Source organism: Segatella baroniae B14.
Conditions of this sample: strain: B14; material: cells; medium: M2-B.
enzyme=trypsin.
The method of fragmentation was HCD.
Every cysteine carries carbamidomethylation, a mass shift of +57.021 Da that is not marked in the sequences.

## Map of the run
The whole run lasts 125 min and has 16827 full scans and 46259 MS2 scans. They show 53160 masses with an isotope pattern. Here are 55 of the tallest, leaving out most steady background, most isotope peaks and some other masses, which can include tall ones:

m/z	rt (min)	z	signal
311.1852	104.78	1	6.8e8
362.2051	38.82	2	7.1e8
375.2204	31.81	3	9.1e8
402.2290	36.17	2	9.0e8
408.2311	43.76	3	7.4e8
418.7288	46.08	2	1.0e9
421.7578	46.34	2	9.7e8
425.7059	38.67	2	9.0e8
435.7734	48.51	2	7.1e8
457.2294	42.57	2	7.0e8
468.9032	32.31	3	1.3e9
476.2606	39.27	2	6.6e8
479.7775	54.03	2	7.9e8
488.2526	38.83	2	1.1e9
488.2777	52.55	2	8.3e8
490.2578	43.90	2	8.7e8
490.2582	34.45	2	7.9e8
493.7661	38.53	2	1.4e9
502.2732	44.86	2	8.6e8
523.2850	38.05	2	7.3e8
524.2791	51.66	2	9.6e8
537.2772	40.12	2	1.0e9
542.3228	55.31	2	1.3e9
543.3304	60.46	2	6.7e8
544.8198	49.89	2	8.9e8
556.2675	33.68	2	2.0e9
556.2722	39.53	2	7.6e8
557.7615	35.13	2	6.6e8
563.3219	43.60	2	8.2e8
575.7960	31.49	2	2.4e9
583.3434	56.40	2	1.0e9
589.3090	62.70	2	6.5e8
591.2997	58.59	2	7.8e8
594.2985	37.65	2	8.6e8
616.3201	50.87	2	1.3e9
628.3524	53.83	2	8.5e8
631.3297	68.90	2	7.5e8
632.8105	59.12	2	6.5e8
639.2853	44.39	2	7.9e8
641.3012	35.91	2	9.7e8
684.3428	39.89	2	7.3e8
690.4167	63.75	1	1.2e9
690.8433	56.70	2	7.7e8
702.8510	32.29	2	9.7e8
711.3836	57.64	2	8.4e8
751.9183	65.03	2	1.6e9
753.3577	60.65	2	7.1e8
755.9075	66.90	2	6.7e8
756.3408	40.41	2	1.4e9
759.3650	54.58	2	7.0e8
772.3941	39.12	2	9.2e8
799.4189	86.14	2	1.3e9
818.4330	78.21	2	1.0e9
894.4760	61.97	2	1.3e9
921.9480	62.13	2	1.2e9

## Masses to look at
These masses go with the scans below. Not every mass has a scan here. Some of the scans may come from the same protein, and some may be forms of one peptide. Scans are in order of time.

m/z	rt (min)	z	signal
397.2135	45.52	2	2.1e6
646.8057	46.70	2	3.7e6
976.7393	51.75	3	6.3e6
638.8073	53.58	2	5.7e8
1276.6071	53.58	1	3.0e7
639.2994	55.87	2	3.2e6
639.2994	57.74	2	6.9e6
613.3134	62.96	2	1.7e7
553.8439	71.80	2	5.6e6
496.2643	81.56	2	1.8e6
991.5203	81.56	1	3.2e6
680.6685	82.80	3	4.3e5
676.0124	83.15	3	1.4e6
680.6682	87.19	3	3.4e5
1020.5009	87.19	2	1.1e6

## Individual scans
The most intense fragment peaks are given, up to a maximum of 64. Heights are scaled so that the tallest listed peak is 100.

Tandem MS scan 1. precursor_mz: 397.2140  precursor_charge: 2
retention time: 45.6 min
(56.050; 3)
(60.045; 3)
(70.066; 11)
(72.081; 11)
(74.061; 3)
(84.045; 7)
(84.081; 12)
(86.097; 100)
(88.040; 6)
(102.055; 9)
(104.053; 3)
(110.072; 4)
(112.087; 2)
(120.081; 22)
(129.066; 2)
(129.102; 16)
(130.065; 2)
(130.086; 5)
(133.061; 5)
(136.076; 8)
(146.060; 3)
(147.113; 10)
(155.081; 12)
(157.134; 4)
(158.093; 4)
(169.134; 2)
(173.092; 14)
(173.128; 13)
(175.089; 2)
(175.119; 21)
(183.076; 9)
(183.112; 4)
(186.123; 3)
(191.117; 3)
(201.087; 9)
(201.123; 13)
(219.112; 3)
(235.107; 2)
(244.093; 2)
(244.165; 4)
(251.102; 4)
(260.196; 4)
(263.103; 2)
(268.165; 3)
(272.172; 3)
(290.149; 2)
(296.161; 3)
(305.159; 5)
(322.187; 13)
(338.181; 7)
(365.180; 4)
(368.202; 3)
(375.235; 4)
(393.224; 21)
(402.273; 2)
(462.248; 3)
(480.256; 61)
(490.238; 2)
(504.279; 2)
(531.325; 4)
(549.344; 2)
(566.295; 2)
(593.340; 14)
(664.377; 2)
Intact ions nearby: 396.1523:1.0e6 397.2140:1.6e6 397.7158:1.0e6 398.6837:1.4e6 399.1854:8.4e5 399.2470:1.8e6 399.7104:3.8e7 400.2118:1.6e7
Best match: EALSAFR
How sure: near certain
Could also be: none
Source protein: Outer membrane protein (PBR_0332, D8DXY3, Segatella baroniae)
Ions assigned: 86.097 (L/I immonium) | 480.256 (y4+) | 120.081 (F immonium) | 175.119 (y1+) | 393.224 (y3+) | 173.092 (a2+) | 593.340 (y5+) | 201.123 (int LS) | 322.187 (y2+) | 173.128 (int LS-CO) | 201.087 (b2+) | 102.055 (a1+) | 183.076 (b2-H2O+) | 84.045 (E-H2O immonium) | 305.159 (y2-NH3+) | 183.112 (int LS-H2O) | 158.093 (y1-NH3+) | 296.161 (b3-H2O+) | 219.112 (int AF) | 462.248 (y4-H2O+) | 60.045 (S immonium) | 191.117 (int AF-CO) | 664.377 (y6+) | 112.087 (R-NH3 immonium)

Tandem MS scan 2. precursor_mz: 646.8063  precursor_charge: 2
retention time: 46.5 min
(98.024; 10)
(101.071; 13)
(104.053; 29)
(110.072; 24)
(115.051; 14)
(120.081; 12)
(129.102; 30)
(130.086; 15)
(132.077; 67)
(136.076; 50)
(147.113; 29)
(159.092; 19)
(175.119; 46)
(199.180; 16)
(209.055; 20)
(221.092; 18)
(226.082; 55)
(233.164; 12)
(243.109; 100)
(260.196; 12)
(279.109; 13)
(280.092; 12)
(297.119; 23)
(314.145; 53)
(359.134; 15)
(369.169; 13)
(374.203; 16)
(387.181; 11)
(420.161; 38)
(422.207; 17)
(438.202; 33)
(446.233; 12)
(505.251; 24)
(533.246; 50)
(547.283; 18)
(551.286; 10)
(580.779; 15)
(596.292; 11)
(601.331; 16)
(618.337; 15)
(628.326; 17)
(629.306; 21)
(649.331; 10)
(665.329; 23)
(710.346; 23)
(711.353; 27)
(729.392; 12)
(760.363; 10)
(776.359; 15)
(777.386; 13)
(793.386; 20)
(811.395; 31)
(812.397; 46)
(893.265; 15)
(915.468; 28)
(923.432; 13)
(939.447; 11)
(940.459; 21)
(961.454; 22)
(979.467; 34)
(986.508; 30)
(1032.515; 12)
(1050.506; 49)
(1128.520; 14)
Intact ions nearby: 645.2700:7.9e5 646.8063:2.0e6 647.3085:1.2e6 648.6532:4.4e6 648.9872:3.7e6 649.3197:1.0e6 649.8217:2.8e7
Best match: NQAWQNIGSM[Oxidation]K
How sure: near certain
Could also be: none
Source protein: Outer membrane protein (PBR_0332, D8DXY3, Segatella baroniae)
Ions assigned: 243.109 (b2+) | 226.082 (b2-NH3+) | 314.145 (b3+) | 1050.506 (y9+) | 979.467 (y8+) | 438.202 (y4+) | 129.102 (y1-H2O+) | 986.508 (y9-CH4SO+) | 104.053 (M immonium) | 147.113 (y1+) | 915.468 (y8-CH4SO+) | 665.329 (y6+) | 297.119 (b3-NH3+) | 961.454 (y8-H2O+) | 793.386 (y7+) | 159.092 (W immonium) | 374.203 (y4-CH4SO+) | 601.331 (y6-CH4SO+) | 776.359 (y7-NH3+) | 580.779 (y10-H2O++) | 130.086 (y1-NH3+) | 101.071 (Q immonium) | 729.392 (y7-CH4SO+) | 551.286 (y5+)

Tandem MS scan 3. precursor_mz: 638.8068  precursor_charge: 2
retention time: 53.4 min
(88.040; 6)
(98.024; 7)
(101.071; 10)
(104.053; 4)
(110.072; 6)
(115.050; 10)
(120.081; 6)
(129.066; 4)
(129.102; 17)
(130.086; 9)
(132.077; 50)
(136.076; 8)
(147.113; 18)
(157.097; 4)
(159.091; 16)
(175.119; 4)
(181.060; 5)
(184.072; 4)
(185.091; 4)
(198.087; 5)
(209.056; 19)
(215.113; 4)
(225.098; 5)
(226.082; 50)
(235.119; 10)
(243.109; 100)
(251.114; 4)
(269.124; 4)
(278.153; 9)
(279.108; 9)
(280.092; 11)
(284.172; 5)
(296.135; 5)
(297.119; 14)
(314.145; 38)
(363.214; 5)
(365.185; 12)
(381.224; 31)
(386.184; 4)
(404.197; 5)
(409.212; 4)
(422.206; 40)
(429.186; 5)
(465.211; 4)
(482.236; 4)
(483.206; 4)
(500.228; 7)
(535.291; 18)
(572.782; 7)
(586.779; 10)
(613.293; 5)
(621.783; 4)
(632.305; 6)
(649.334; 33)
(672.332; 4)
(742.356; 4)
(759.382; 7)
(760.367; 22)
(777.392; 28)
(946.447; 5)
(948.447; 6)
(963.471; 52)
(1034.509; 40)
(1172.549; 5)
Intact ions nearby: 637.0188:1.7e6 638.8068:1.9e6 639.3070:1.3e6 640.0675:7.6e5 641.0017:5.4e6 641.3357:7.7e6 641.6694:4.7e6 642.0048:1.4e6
Relative to scan 2, this peptide measures about 16.00 Da lighter. Shared peaks include that scan's b2+, b3+ and y1+. Moved by the same mass: scan 2's y4+ to 422.206, y5+ to 535.291, y6+ to 649.334, y7+ to 777.392, y8+ to 963.471.
Best match: NQAWQNIGSMK
How sure: near certain
Could also be: none
Source protein: Outer membrane protein (PBR_0332, D8DXY3, Segatella baroniae)
Ions assigned: 243.109 (b2+) | 963.471 (y8+) | 226.082 (b2-NH3+) | 1034.509 (y9+) | 422.206 (y4+) | 314.145 (b3+) | 649.334 (y6+) | 777.392 (y7+) | 760.367 (y7-NH3+) | 147.113 (y1+) | 535.291 (y5+) | 129.102 (y1-H2O+) | 159.091 (W immonium) | 297.119 (b3-NH3+) | 365.185 (y3+) | 101.071 (Q immonium) | 130.086 (y1-NH3+) | 278.153 (y2+) | 759.382 (y7-H2O+) | 572.782 (y10-H2O++) | 500.228 (b4+) | 632.305 (y6-NH3+) | 429.186 (int WQN) | 225.098 (b2-H2O+) | 404.197 (y4-H2O+) | 296.135 (b3-H2O+) | 946.447 (y8-NH3+) | 104.053 (M immonium) | 482.236 (y8++) | 386.184 (int QAW) | 215.113 (a2+)

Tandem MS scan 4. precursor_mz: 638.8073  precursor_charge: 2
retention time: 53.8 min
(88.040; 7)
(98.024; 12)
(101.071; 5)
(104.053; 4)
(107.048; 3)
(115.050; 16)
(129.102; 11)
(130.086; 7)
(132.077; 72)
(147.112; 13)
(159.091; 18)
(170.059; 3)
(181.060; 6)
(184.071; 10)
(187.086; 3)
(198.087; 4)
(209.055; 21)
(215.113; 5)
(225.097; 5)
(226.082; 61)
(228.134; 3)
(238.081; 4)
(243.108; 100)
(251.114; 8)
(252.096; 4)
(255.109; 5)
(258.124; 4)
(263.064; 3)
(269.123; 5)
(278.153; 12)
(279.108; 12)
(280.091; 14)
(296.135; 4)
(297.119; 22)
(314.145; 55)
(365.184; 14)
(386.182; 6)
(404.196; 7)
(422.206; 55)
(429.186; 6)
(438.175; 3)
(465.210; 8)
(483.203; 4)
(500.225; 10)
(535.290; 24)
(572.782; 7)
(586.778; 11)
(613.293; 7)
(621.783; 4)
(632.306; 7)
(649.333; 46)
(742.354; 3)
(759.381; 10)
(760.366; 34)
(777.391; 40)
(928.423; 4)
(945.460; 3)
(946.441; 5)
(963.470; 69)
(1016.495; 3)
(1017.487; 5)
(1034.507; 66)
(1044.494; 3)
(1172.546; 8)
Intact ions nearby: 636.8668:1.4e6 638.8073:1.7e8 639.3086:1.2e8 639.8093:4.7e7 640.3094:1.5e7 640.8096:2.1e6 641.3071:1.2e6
The same precursor as scan 3 and at about the same time. Recurring here: that scan's y2+, y3+, y4+, y5+, y6+, y7+, y8+ and y9+.
Best match: NQAWQNIGSMK
How sure: near certain
Could also be: none
Source protein: Outer membrane protein (PBR_0332, D8DXY3, Segatella baroniae)
Ions assigned: 243.108 (b2+) | 963.470 (y8+) | 1034.507 (y9+) | 226.082 (b2-NH3+) | 422.206 (y4+) | 314.145 (b3+) | 649.333 (y6+) | 777.391 (y7+) | 760.366 (y7-NH3+) | 535.290 (y5+) | 297.119 (b3-NH3+) | 159.091 (W immonium) | 365.184 (y3+) | 147.112 (y1+) | 278.153 (y2+) | 129.102 (y1-H2O+) | 759.381 (y7-H2O+) | 500.225 (b4+) | 632.306 (y6-NH3+) | 572.782 (y10-H2O++) | 130.086 (y1-NH3+) | 404.196 (y4-H2O+) | 429.186 (int WQN) | 386.182 (int QAW) | 225.097 (b2-H2O+) | 946.441 (y8-NH3+) | 215.113 (a2+) | 1017.487 (y9-NH3+) | 101.071 (Q immonium) | 258.124 (int AW) | 483.203 (b4-NH3+) | 296.135 (b3-H2O+) | 104.053 (M immonium) | 945.460 (y8-H2O+) | 1016.495 (y9-H2O+) | 228.134 (int NI)

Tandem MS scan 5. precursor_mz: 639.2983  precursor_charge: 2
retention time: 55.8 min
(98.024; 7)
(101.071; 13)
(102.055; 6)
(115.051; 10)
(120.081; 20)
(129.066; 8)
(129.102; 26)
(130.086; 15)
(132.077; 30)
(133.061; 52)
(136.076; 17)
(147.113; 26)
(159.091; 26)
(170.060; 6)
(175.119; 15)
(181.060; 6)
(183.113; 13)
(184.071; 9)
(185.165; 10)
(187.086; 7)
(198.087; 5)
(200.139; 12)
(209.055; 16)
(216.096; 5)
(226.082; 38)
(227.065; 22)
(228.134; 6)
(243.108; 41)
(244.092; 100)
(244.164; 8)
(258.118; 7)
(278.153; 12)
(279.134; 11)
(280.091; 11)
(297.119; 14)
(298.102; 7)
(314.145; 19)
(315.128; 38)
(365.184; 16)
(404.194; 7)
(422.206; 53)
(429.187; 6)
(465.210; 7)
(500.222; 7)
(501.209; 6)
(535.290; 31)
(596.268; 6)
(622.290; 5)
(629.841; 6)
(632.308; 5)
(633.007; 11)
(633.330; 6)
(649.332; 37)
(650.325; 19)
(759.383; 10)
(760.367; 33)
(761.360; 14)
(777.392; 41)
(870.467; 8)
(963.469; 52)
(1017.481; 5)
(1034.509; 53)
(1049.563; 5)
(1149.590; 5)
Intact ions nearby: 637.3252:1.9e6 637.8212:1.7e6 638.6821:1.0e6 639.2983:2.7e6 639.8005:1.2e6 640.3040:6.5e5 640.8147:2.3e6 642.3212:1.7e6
Relative to scan 4, the neutral mass is about 0.98 Da heavier. Shared peaks include scan 4's y2+, y3+, y4+, y5+, y6+, y7+, y8+ and y9+. Shifted by that mass: scan 4's b2+ to 244.092, b3+ to 315.128, b4+ to 501.209.
Best match: N[Deamidated]QAWQNIGSMK
How sure: very likely
Could also be: none
Source protein: Outer membrane protein (PBR_0332, D8DXY3, Segatella baroniae)
Ions assigned: 244.092 (b2+) | 422.206 (y4+) | 1034.509 (y9+) | 963.469 (y8+) | 777.392 (y7+) | 243.108 (int QN) | 315.128 (b3+) | 226.082 (b2-H2O+) | 649.332 (y6+) | 760.367 (y7-NH3+) | 535.290 (y5+) | 129.102 (y1-H2O+) | 159.091 (W immonium) | 147.113 (y1+) | 227.065 (b2-NH3+) | 365.184 (y3+) | 130.086 (y1-NH3+) | 297.119 (b3-H2O+) | 101.071 (Q immonium) | 278.153 (y2+) | 200.139 (int NI-CO) | 759.383 (y7-H2O+) | 298.102 (b3-NH3+) | 404.194 (y4-H2O+) | 500.222 (int AWQN) | 501.209 (b4+) | 228.134 (int NI) | 429.187 (int WQN) | 632.308 (y6-NH3+) | 1017.481 (y9-NH3+) | 216.096 (a2+)

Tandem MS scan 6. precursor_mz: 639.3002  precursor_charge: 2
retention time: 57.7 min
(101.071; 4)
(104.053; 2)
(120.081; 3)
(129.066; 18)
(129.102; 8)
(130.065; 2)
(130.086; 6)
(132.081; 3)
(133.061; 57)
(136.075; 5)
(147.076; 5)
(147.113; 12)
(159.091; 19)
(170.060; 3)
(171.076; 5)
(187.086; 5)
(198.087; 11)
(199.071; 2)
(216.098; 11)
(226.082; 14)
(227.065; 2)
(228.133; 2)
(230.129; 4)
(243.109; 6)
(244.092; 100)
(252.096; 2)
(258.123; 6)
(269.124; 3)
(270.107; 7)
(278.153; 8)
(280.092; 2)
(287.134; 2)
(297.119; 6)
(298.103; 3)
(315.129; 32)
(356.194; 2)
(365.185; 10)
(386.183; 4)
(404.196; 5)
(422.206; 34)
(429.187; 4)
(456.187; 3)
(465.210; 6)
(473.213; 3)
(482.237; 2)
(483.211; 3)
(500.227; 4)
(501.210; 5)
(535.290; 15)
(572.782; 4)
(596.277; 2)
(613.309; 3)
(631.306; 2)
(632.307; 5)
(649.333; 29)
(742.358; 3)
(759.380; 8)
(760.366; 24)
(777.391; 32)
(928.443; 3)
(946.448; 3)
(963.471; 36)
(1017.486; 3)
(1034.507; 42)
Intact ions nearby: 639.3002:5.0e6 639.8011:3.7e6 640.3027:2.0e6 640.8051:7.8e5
Same precursor as scan 5, but 2 min later. Recurring here: scan 5's y2+, y3+, y4+, y5+, y6+, y7+, y8+ and y9+.
Best match: N[Deamidated]QAWQNIGSMK
How sure: very likely
Could also be: none
Source protein: Outer membrane protein (PBR_0332, D8DXY3, Segatella baroniae)
Ions assigned: 244.092 (b2+) | 1034.507 (y9+) | 963.471 (y8+) | 422.206 (y4+) | 315.129 (b3+) | 777.391 (y7+) | 649.333 (y6+) | 760.366 (y7-NH3+) | 159.091 (W immonium) | 535.290 (y5+) | 226.082 (b2-H2O+) | 147.113 (y1+) | 216.098 (a2+) | 365.185 (y3+) | 278.153 (y2+) | 129.102 (y1-H2O+) | 759.380 (y7-H2O+) | 297.119 (b3-H2O+) | 258.123 (int AW) | 130.086 (y1-NH3+) | 243.109 (int QN) | 404.196 (y4-H2O+) | 632.307 (y6-NH3+) | 501.210 (b4+) | 572.782 (y10-H2O++) | 429.187 (int WQN) | 386.183 (int QAW) | 230.129 (int AW-CO) | 500.227 (int AWQN) | 101.071 (Q immonium) | 1017.486 (y9-NH3+) | 473.213 (a4+) | 298.103 (b3-NH3+) | 946.448 (y8-NH3+) | 228.133 (int NI) | 104.053 (M immonium) | 227.065 (b2-NH3+) | 482.237 (y8++) | 287.134 (a3+) | 356.194 (int QNI)

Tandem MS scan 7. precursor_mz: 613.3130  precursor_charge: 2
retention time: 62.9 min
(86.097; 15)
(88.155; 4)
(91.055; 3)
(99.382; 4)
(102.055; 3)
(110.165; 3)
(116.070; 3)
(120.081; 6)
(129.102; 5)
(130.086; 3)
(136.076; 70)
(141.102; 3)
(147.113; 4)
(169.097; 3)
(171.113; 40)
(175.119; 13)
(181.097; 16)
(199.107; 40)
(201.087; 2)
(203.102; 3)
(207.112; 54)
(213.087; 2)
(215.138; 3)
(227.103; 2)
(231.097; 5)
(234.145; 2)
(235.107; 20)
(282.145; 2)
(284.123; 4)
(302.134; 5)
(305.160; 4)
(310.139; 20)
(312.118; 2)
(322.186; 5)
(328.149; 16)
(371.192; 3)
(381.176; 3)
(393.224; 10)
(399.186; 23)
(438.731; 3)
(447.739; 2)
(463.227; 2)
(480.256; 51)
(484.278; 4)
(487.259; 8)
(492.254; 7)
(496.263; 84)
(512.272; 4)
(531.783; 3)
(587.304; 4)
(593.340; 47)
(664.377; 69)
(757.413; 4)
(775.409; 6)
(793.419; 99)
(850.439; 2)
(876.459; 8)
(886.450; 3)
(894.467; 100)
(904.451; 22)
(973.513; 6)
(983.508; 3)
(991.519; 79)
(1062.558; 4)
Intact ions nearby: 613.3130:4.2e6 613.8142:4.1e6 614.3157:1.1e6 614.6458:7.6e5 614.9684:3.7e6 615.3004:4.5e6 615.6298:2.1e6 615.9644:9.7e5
Relative to scan 1, this peptide measures about 432.20 Da heavier. The peaks in common include scan 1's y1+, y2+, y3+, y4+, y5+ and y6+.
Best match: YAPTEALSAFR
How sure: near certain
Could also be: none
Source protein: Outer membrane protein (PBR_0332, D8DXY3, Segatella baroniae)
Ions assigned: 894.467 (y8+) | 793.419 (y7+) | 496.263 (y9++) | 991.519 (y9+) | 136.076 (Y immonium) | 664.377 (y6+) | 207.112 (a2+) | 480.256 (y4+) | 593.340 (y5+) | 171.113 (int PT-CO) | 199.107 (int PT) | 399.186 (int APTE) | 310.139 (int PTE-H2O) | 235.107 (b2+) | 181.097 (int PT-H2O) | 328.149 (int PTE) | 86.097 (L/I immonium) | 175.119 (y1+) | 393.224 (y3+) | 487.259 (y9-H2O++) | 876.459 (y8-H2O+) | 775.409 (y7-H2O+) | 120.081 (F immonium) | 973.513 (y9-H2O+) | 302.134 (int TEA) | 322.186 (y2+) | 231.097 (int TE) | 1062.558 (y10+) | 512.272 (int PTEAL) | 305.160 (y2-NH3+) | 284.123 (int TEA-H2O) | 203.102 (int TE-CO) | 102.055 (E immonium) | 141.102 (int AP-CO) | 438.731 (y8-H2O++) | 531.783 (y10++) | 169.097 (int AP) | 447.739 (y8++) | 463.227 (y4-NH3+) | 213.087 (int TE-H2O) | 201.087 (int EA)

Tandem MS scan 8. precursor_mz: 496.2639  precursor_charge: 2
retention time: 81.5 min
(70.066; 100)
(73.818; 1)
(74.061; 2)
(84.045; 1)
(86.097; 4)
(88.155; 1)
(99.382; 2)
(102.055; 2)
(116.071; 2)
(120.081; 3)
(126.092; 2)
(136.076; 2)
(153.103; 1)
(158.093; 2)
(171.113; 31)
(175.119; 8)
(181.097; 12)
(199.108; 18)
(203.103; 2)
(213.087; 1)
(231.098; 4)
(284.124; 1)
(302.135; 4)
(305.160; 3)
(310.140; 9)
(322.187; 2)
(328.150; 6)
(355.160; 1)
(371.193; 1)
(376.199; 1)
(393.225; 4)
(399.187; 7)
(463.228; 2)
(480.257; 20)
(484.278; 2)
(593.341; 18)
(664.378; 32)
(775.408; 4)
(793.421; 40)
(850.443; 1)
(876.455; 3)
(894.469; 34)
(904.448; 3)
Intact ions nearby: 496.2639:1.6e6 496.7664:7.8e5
Compared with scan 1, this peptide measures about 198.10 Da heavier. Recurring here: that scan's y1+, y2+, y3+, y4+, y5+ and y6+. Shifted by that mass: scan 1's b2+ to 399.187 (b4+ here).
Best match: PTEALSAFR
How sure: near certain
Could also be: none
Source protein: Outer membrane protein (PBR_0332, D8DXY3, Segatella baroniae)
Ions assigned: 70.066 (P immonium) | 793.421 (y7+) | 894.469 (y8+) | 664.378 (y6+) | 171.113 (a2+) | 480.257 (y4+) | 199.108 (b2+) | 593.341 (y5+) | 181.097 (b2-H2O+) | 310.140 (b3-H2O+) | 175.119 (y1+) | 399.187 (b4+) | 328.150 (b3+) | 231.098 (int TE) | 393.225 (y3+) | 775.408 (y7-H2O+) | 302.135 (int TEA) | 86.097 (L/I immonium) | 305.160 (y2-NH3+) | 876.455 (y8-H2O+) | 120.081 (F immonium) | 203.103 (int TE-CO) | 102.055 (E immonium) | 322.187 (y2+) | 463.228 (y4-NH3+) | 158.093 (y1-NH3+) | 74.061 (T immonium) | 376.199 (y3-NH3+) | 213.087 (int TE-H2O) | 284.124 (int TEA-H2O) | 84.045 (E-H2O immonium) | 371.193 (a4+)

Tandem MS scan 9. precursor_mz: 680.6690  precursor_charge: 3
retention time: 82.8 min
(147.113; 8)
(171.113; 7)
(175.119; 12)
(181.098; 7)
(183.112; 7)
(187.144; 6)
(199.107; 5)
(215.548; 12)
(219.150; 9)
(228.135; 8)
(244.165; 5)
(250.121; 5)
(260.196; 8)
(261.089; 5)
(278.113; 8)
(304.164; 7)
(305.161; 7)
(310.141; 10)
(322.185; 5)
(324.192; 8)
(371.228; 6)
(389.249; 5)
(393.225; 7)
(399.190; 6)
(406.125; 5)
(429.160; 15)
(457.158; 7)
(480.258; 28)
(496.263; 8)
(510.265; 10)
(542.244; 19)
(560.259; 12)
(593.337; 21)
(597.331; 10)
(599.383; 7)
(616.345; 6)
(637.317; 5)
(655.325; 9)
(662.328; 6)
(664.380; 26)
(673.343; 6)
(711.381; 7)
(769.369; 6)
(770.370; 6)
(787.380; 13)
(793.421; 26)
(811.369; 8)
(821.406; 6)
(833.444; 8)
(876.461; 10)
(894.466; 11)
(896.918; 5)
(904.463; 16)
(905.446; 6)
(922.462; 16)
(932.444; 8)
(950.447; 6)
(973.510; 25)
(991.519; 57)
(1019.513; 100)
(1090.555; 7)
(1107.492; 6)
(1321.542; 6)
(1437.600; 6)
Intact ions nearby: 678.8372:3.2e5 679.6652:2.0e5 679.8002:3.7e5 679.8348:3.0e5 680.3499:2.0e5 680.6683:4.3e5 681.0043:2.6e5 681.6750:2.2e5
Relative to scan 7, this peptide measures about 814.37 Da heavier. The peaks in common include that scan's y1+, y2+, y3+, y4+, y5+, y6+ and y7+.
Best match: ETTDLLNYAPT[Formyl]EALSAFR
How sure: likely
Could also be: none
Source protein: Outer membrane protein (PBR_0332, D8DXY3, Segatella baroniae), if the peptide is right
Ions assigned: 1019.513 (y9+) | 480.258 (y4+) | 664.380 (y6+) | 793.421 (y7+) | 593.337 (y5+) | 542.244 (b5-H2O+) | 922.462 (y8+) | 904.463 (y8-H2O+) | 429.160 (b4-H2O+) | 787.380 (b7+) | 560.259 (b5+) | 175.119 (y1+) | 510.265 (y9++) | 655.325 (b6-H2O+) | 932.444 (b8-H2O+) | 228.135 (int LN) | 278.113 (int NY) | 393.225 (y3+) | 1090.555 (y10+) | 305.161 (y2-NH3+) | 950.447 (b8+) | 905.446 (y16++) | 770.370 (b7-NH3+) | 673.343 (b6+) | 769.369 (b7-H2O+) | 250.121 (int NY-CO) | 322.185 (y2+)

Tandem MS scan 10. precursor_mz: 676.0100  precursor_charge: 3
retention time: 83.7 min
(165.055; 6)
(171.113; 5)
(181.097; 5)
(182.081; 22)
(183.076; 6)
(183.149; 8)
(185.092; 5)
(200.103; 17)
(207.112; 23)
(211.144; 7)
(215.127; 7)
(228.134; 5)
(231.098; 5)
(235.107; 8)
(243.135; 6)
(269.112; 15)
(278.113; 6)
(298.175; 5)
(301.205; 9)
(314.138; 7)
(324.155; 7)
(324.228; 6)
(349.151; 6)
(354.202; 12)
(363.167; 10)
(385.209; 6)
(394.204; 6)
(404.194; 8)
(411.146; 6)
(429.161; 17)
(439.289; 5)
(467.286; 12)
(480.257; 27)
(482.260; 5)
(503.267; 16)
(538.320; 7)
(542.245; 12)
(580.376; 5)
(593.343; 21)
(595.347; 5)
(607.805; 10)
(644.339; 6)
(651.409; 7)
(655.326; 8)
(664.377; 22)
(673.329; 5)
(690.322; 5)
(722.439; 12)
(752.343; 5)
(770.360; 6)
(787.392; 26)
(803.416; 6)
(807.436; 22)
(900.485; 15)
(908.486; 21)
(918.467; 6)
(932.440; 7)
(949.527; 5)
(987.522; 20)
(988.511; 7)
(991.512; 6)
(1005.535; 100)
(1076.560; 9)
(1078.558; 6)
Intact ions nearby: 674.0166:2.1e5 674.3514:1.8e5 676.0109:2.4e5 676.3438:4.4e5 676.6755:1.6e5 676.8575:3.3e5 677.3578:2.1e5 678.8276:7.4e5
Relative to scan 7, the neutral mass is about 800.40 Da heavier. Shared peaks include that scan's y4+, y5+ and y6+.
Best match: ETTDLLNYAPTE[Methyl]ALSAFR
How sure: very likely
Could also be: none
Source protein: Outer membrane protein (PBR_0332, D8DXY3, Segatella baroniae)
Ions assigned: 1005.535 (y9+) | 480.257 (y4+) | 787.392 (b7+) | 207.112 (int YA-CO) | 664.377 (y6+) | 807.436 (y7+) | 593.343 (y5+) | 908.486 (y8+) | 987.522 (y9-H2O+) | 429.161 (b4-H2O+) | 503.267 (y9++) | 542.245 (b5-H2O+) | 1076.560 (y10+) | 235.107 (int YA) | 655.326 (b6-H2O+) | 988.511 (y9-NH3+) | 314.138 (b3-H2O+) | 932.440 (b8-H2O+) | 349.151 (int NYA) | 278.113 (int NY) | 770.360 (b7-NH3+) | 673.329 (b6+) | 228.134 (int LN) | 231.098 (b2+)

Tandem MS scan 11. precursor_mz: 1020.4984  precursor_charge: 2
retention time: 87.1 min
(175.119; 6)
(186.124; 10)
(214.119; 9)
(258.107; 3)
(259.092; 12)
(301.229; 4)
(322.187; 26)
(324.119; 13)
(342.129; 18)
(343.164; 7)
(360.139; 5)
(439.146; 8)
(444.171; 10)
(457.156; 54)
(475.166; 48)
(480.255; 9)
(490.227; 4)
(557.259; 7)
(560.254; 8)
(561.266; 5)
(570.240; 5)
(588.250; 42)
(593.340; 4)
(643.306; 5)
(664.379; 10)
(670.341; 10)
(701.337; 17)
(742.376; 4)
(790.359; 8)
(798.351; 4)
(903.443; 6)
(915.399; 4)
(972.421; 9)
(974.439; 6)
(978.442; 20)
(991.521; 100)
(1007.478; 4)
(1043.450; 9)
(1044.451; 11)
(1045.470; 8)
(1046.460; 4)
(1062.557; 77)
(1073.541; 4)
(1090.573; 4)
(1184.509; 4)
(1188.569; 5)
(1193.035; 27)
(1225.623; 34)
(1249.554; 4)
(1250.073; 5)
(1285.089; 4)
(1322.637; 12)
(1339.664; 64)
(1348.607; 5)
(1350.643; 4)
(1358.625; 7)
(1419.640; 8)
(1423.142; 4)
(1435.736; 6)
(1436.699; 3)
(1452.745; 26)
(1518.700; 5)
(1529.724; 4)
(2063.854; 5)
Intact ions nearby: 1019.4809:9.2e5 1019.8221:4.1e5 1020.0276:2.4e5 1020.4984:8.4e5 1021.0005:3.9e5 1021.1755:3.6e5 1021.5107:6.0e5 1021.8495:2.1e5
Compared with scan 10, this peptide measures about 13.97 Da heavier. The peaks in common include that scan's y4+, y5+ and y6+.
Best match: [Formyl]-ETTDLLNYAPTEALSAFR
How sure: very likely
Could also be: none
Source protein: Outer membrane protein (PBR_0332, D8DXY3, Segatella baroniae)
Ions assigned: 991.521 (y9+) | 1062.557 (y10+) | 1339.664 (y12+) | 457.156 (b4-H2O+) | 475.166 (b4+) | 588.250 (b5+) | 1225.623 (y11+) | 322.187 (y2+) | 1452.745 (y13+) | 978.442 (b8+) | 342.129 (b3-H2O+) | 701.337 (b6+) | 259.092 (b2+) | 1322.637 (y12-NH3+) | 664.379 (y6+) | 670.341 (y12++) | 480.255 (y4+) | 560.254 (a5+) | 175.119 (y1+) | 570.240 (b5-H2O+) | 360.139 (b3+) | 593.340 (y5+) | 798.351 (b7-NH3+)

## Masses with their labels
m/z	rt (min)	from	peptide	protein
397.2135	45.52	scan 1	EALSAFR	Outer membrane protein (D8DXY3)
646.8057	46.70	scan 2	NQAWQNIGSM[Oxidation]K	Outer membrane protein (D8DXY3)
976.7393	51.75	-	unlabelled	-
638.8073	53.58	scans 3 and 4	NQAWQNIGSMK	Outer membrane protein (D8DXY3)
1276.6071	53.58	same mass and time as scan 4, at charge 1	NQAWQNIGSMK	Outer membrane protein (D8DXY3)
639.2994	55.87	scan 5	N[Deamidated]QAWQNIGSMK	Outer membrane protein (D8DXY3)
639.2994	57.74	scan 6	N[Deamidated]QAWQNIGSMK	Outer membrane protein (D8DXY3)
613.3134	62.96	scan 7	YAPTEALSAFR	Outer membrane protein (D8DXY3)
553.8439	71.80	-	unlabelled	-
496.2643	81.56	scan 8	PTEALSAFR	Outer membrane protein (D8DXY3)
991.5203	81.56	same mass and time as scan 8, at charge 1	PTEALSAFR	Outer membrane protein (D8DXY3)
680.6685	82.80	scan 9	ETTDLLNYAPT[Formyl]EALSAFR (uncertain)	Outer membrane protein (D8DXY3), if the peptide is right
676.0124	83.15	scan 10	ETTDLLNYAPTE[Methyl]ALSAFR	Outer membrane protein (D8DXY3)
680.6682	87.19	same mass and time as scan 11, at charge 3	[Formyl]-ETTDLLNYAPTEALSAFR	Outer membrane protein (D8DXY3)
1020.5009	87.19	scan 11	[Formyl]-ETTDLLNYAPTEALSAFR	Outer membrane protein (D8DXY3)

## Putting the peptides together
- Scans 1, 2, 3, 4, 5, 6, 7, 8, 10 and 11: 5 peptides of Outer membrane protein (PBR_0332, D8DXY3, Segatella baroniae). These scans cover residues 737-765 of its 1030 residues. Scan 9 may belong here too.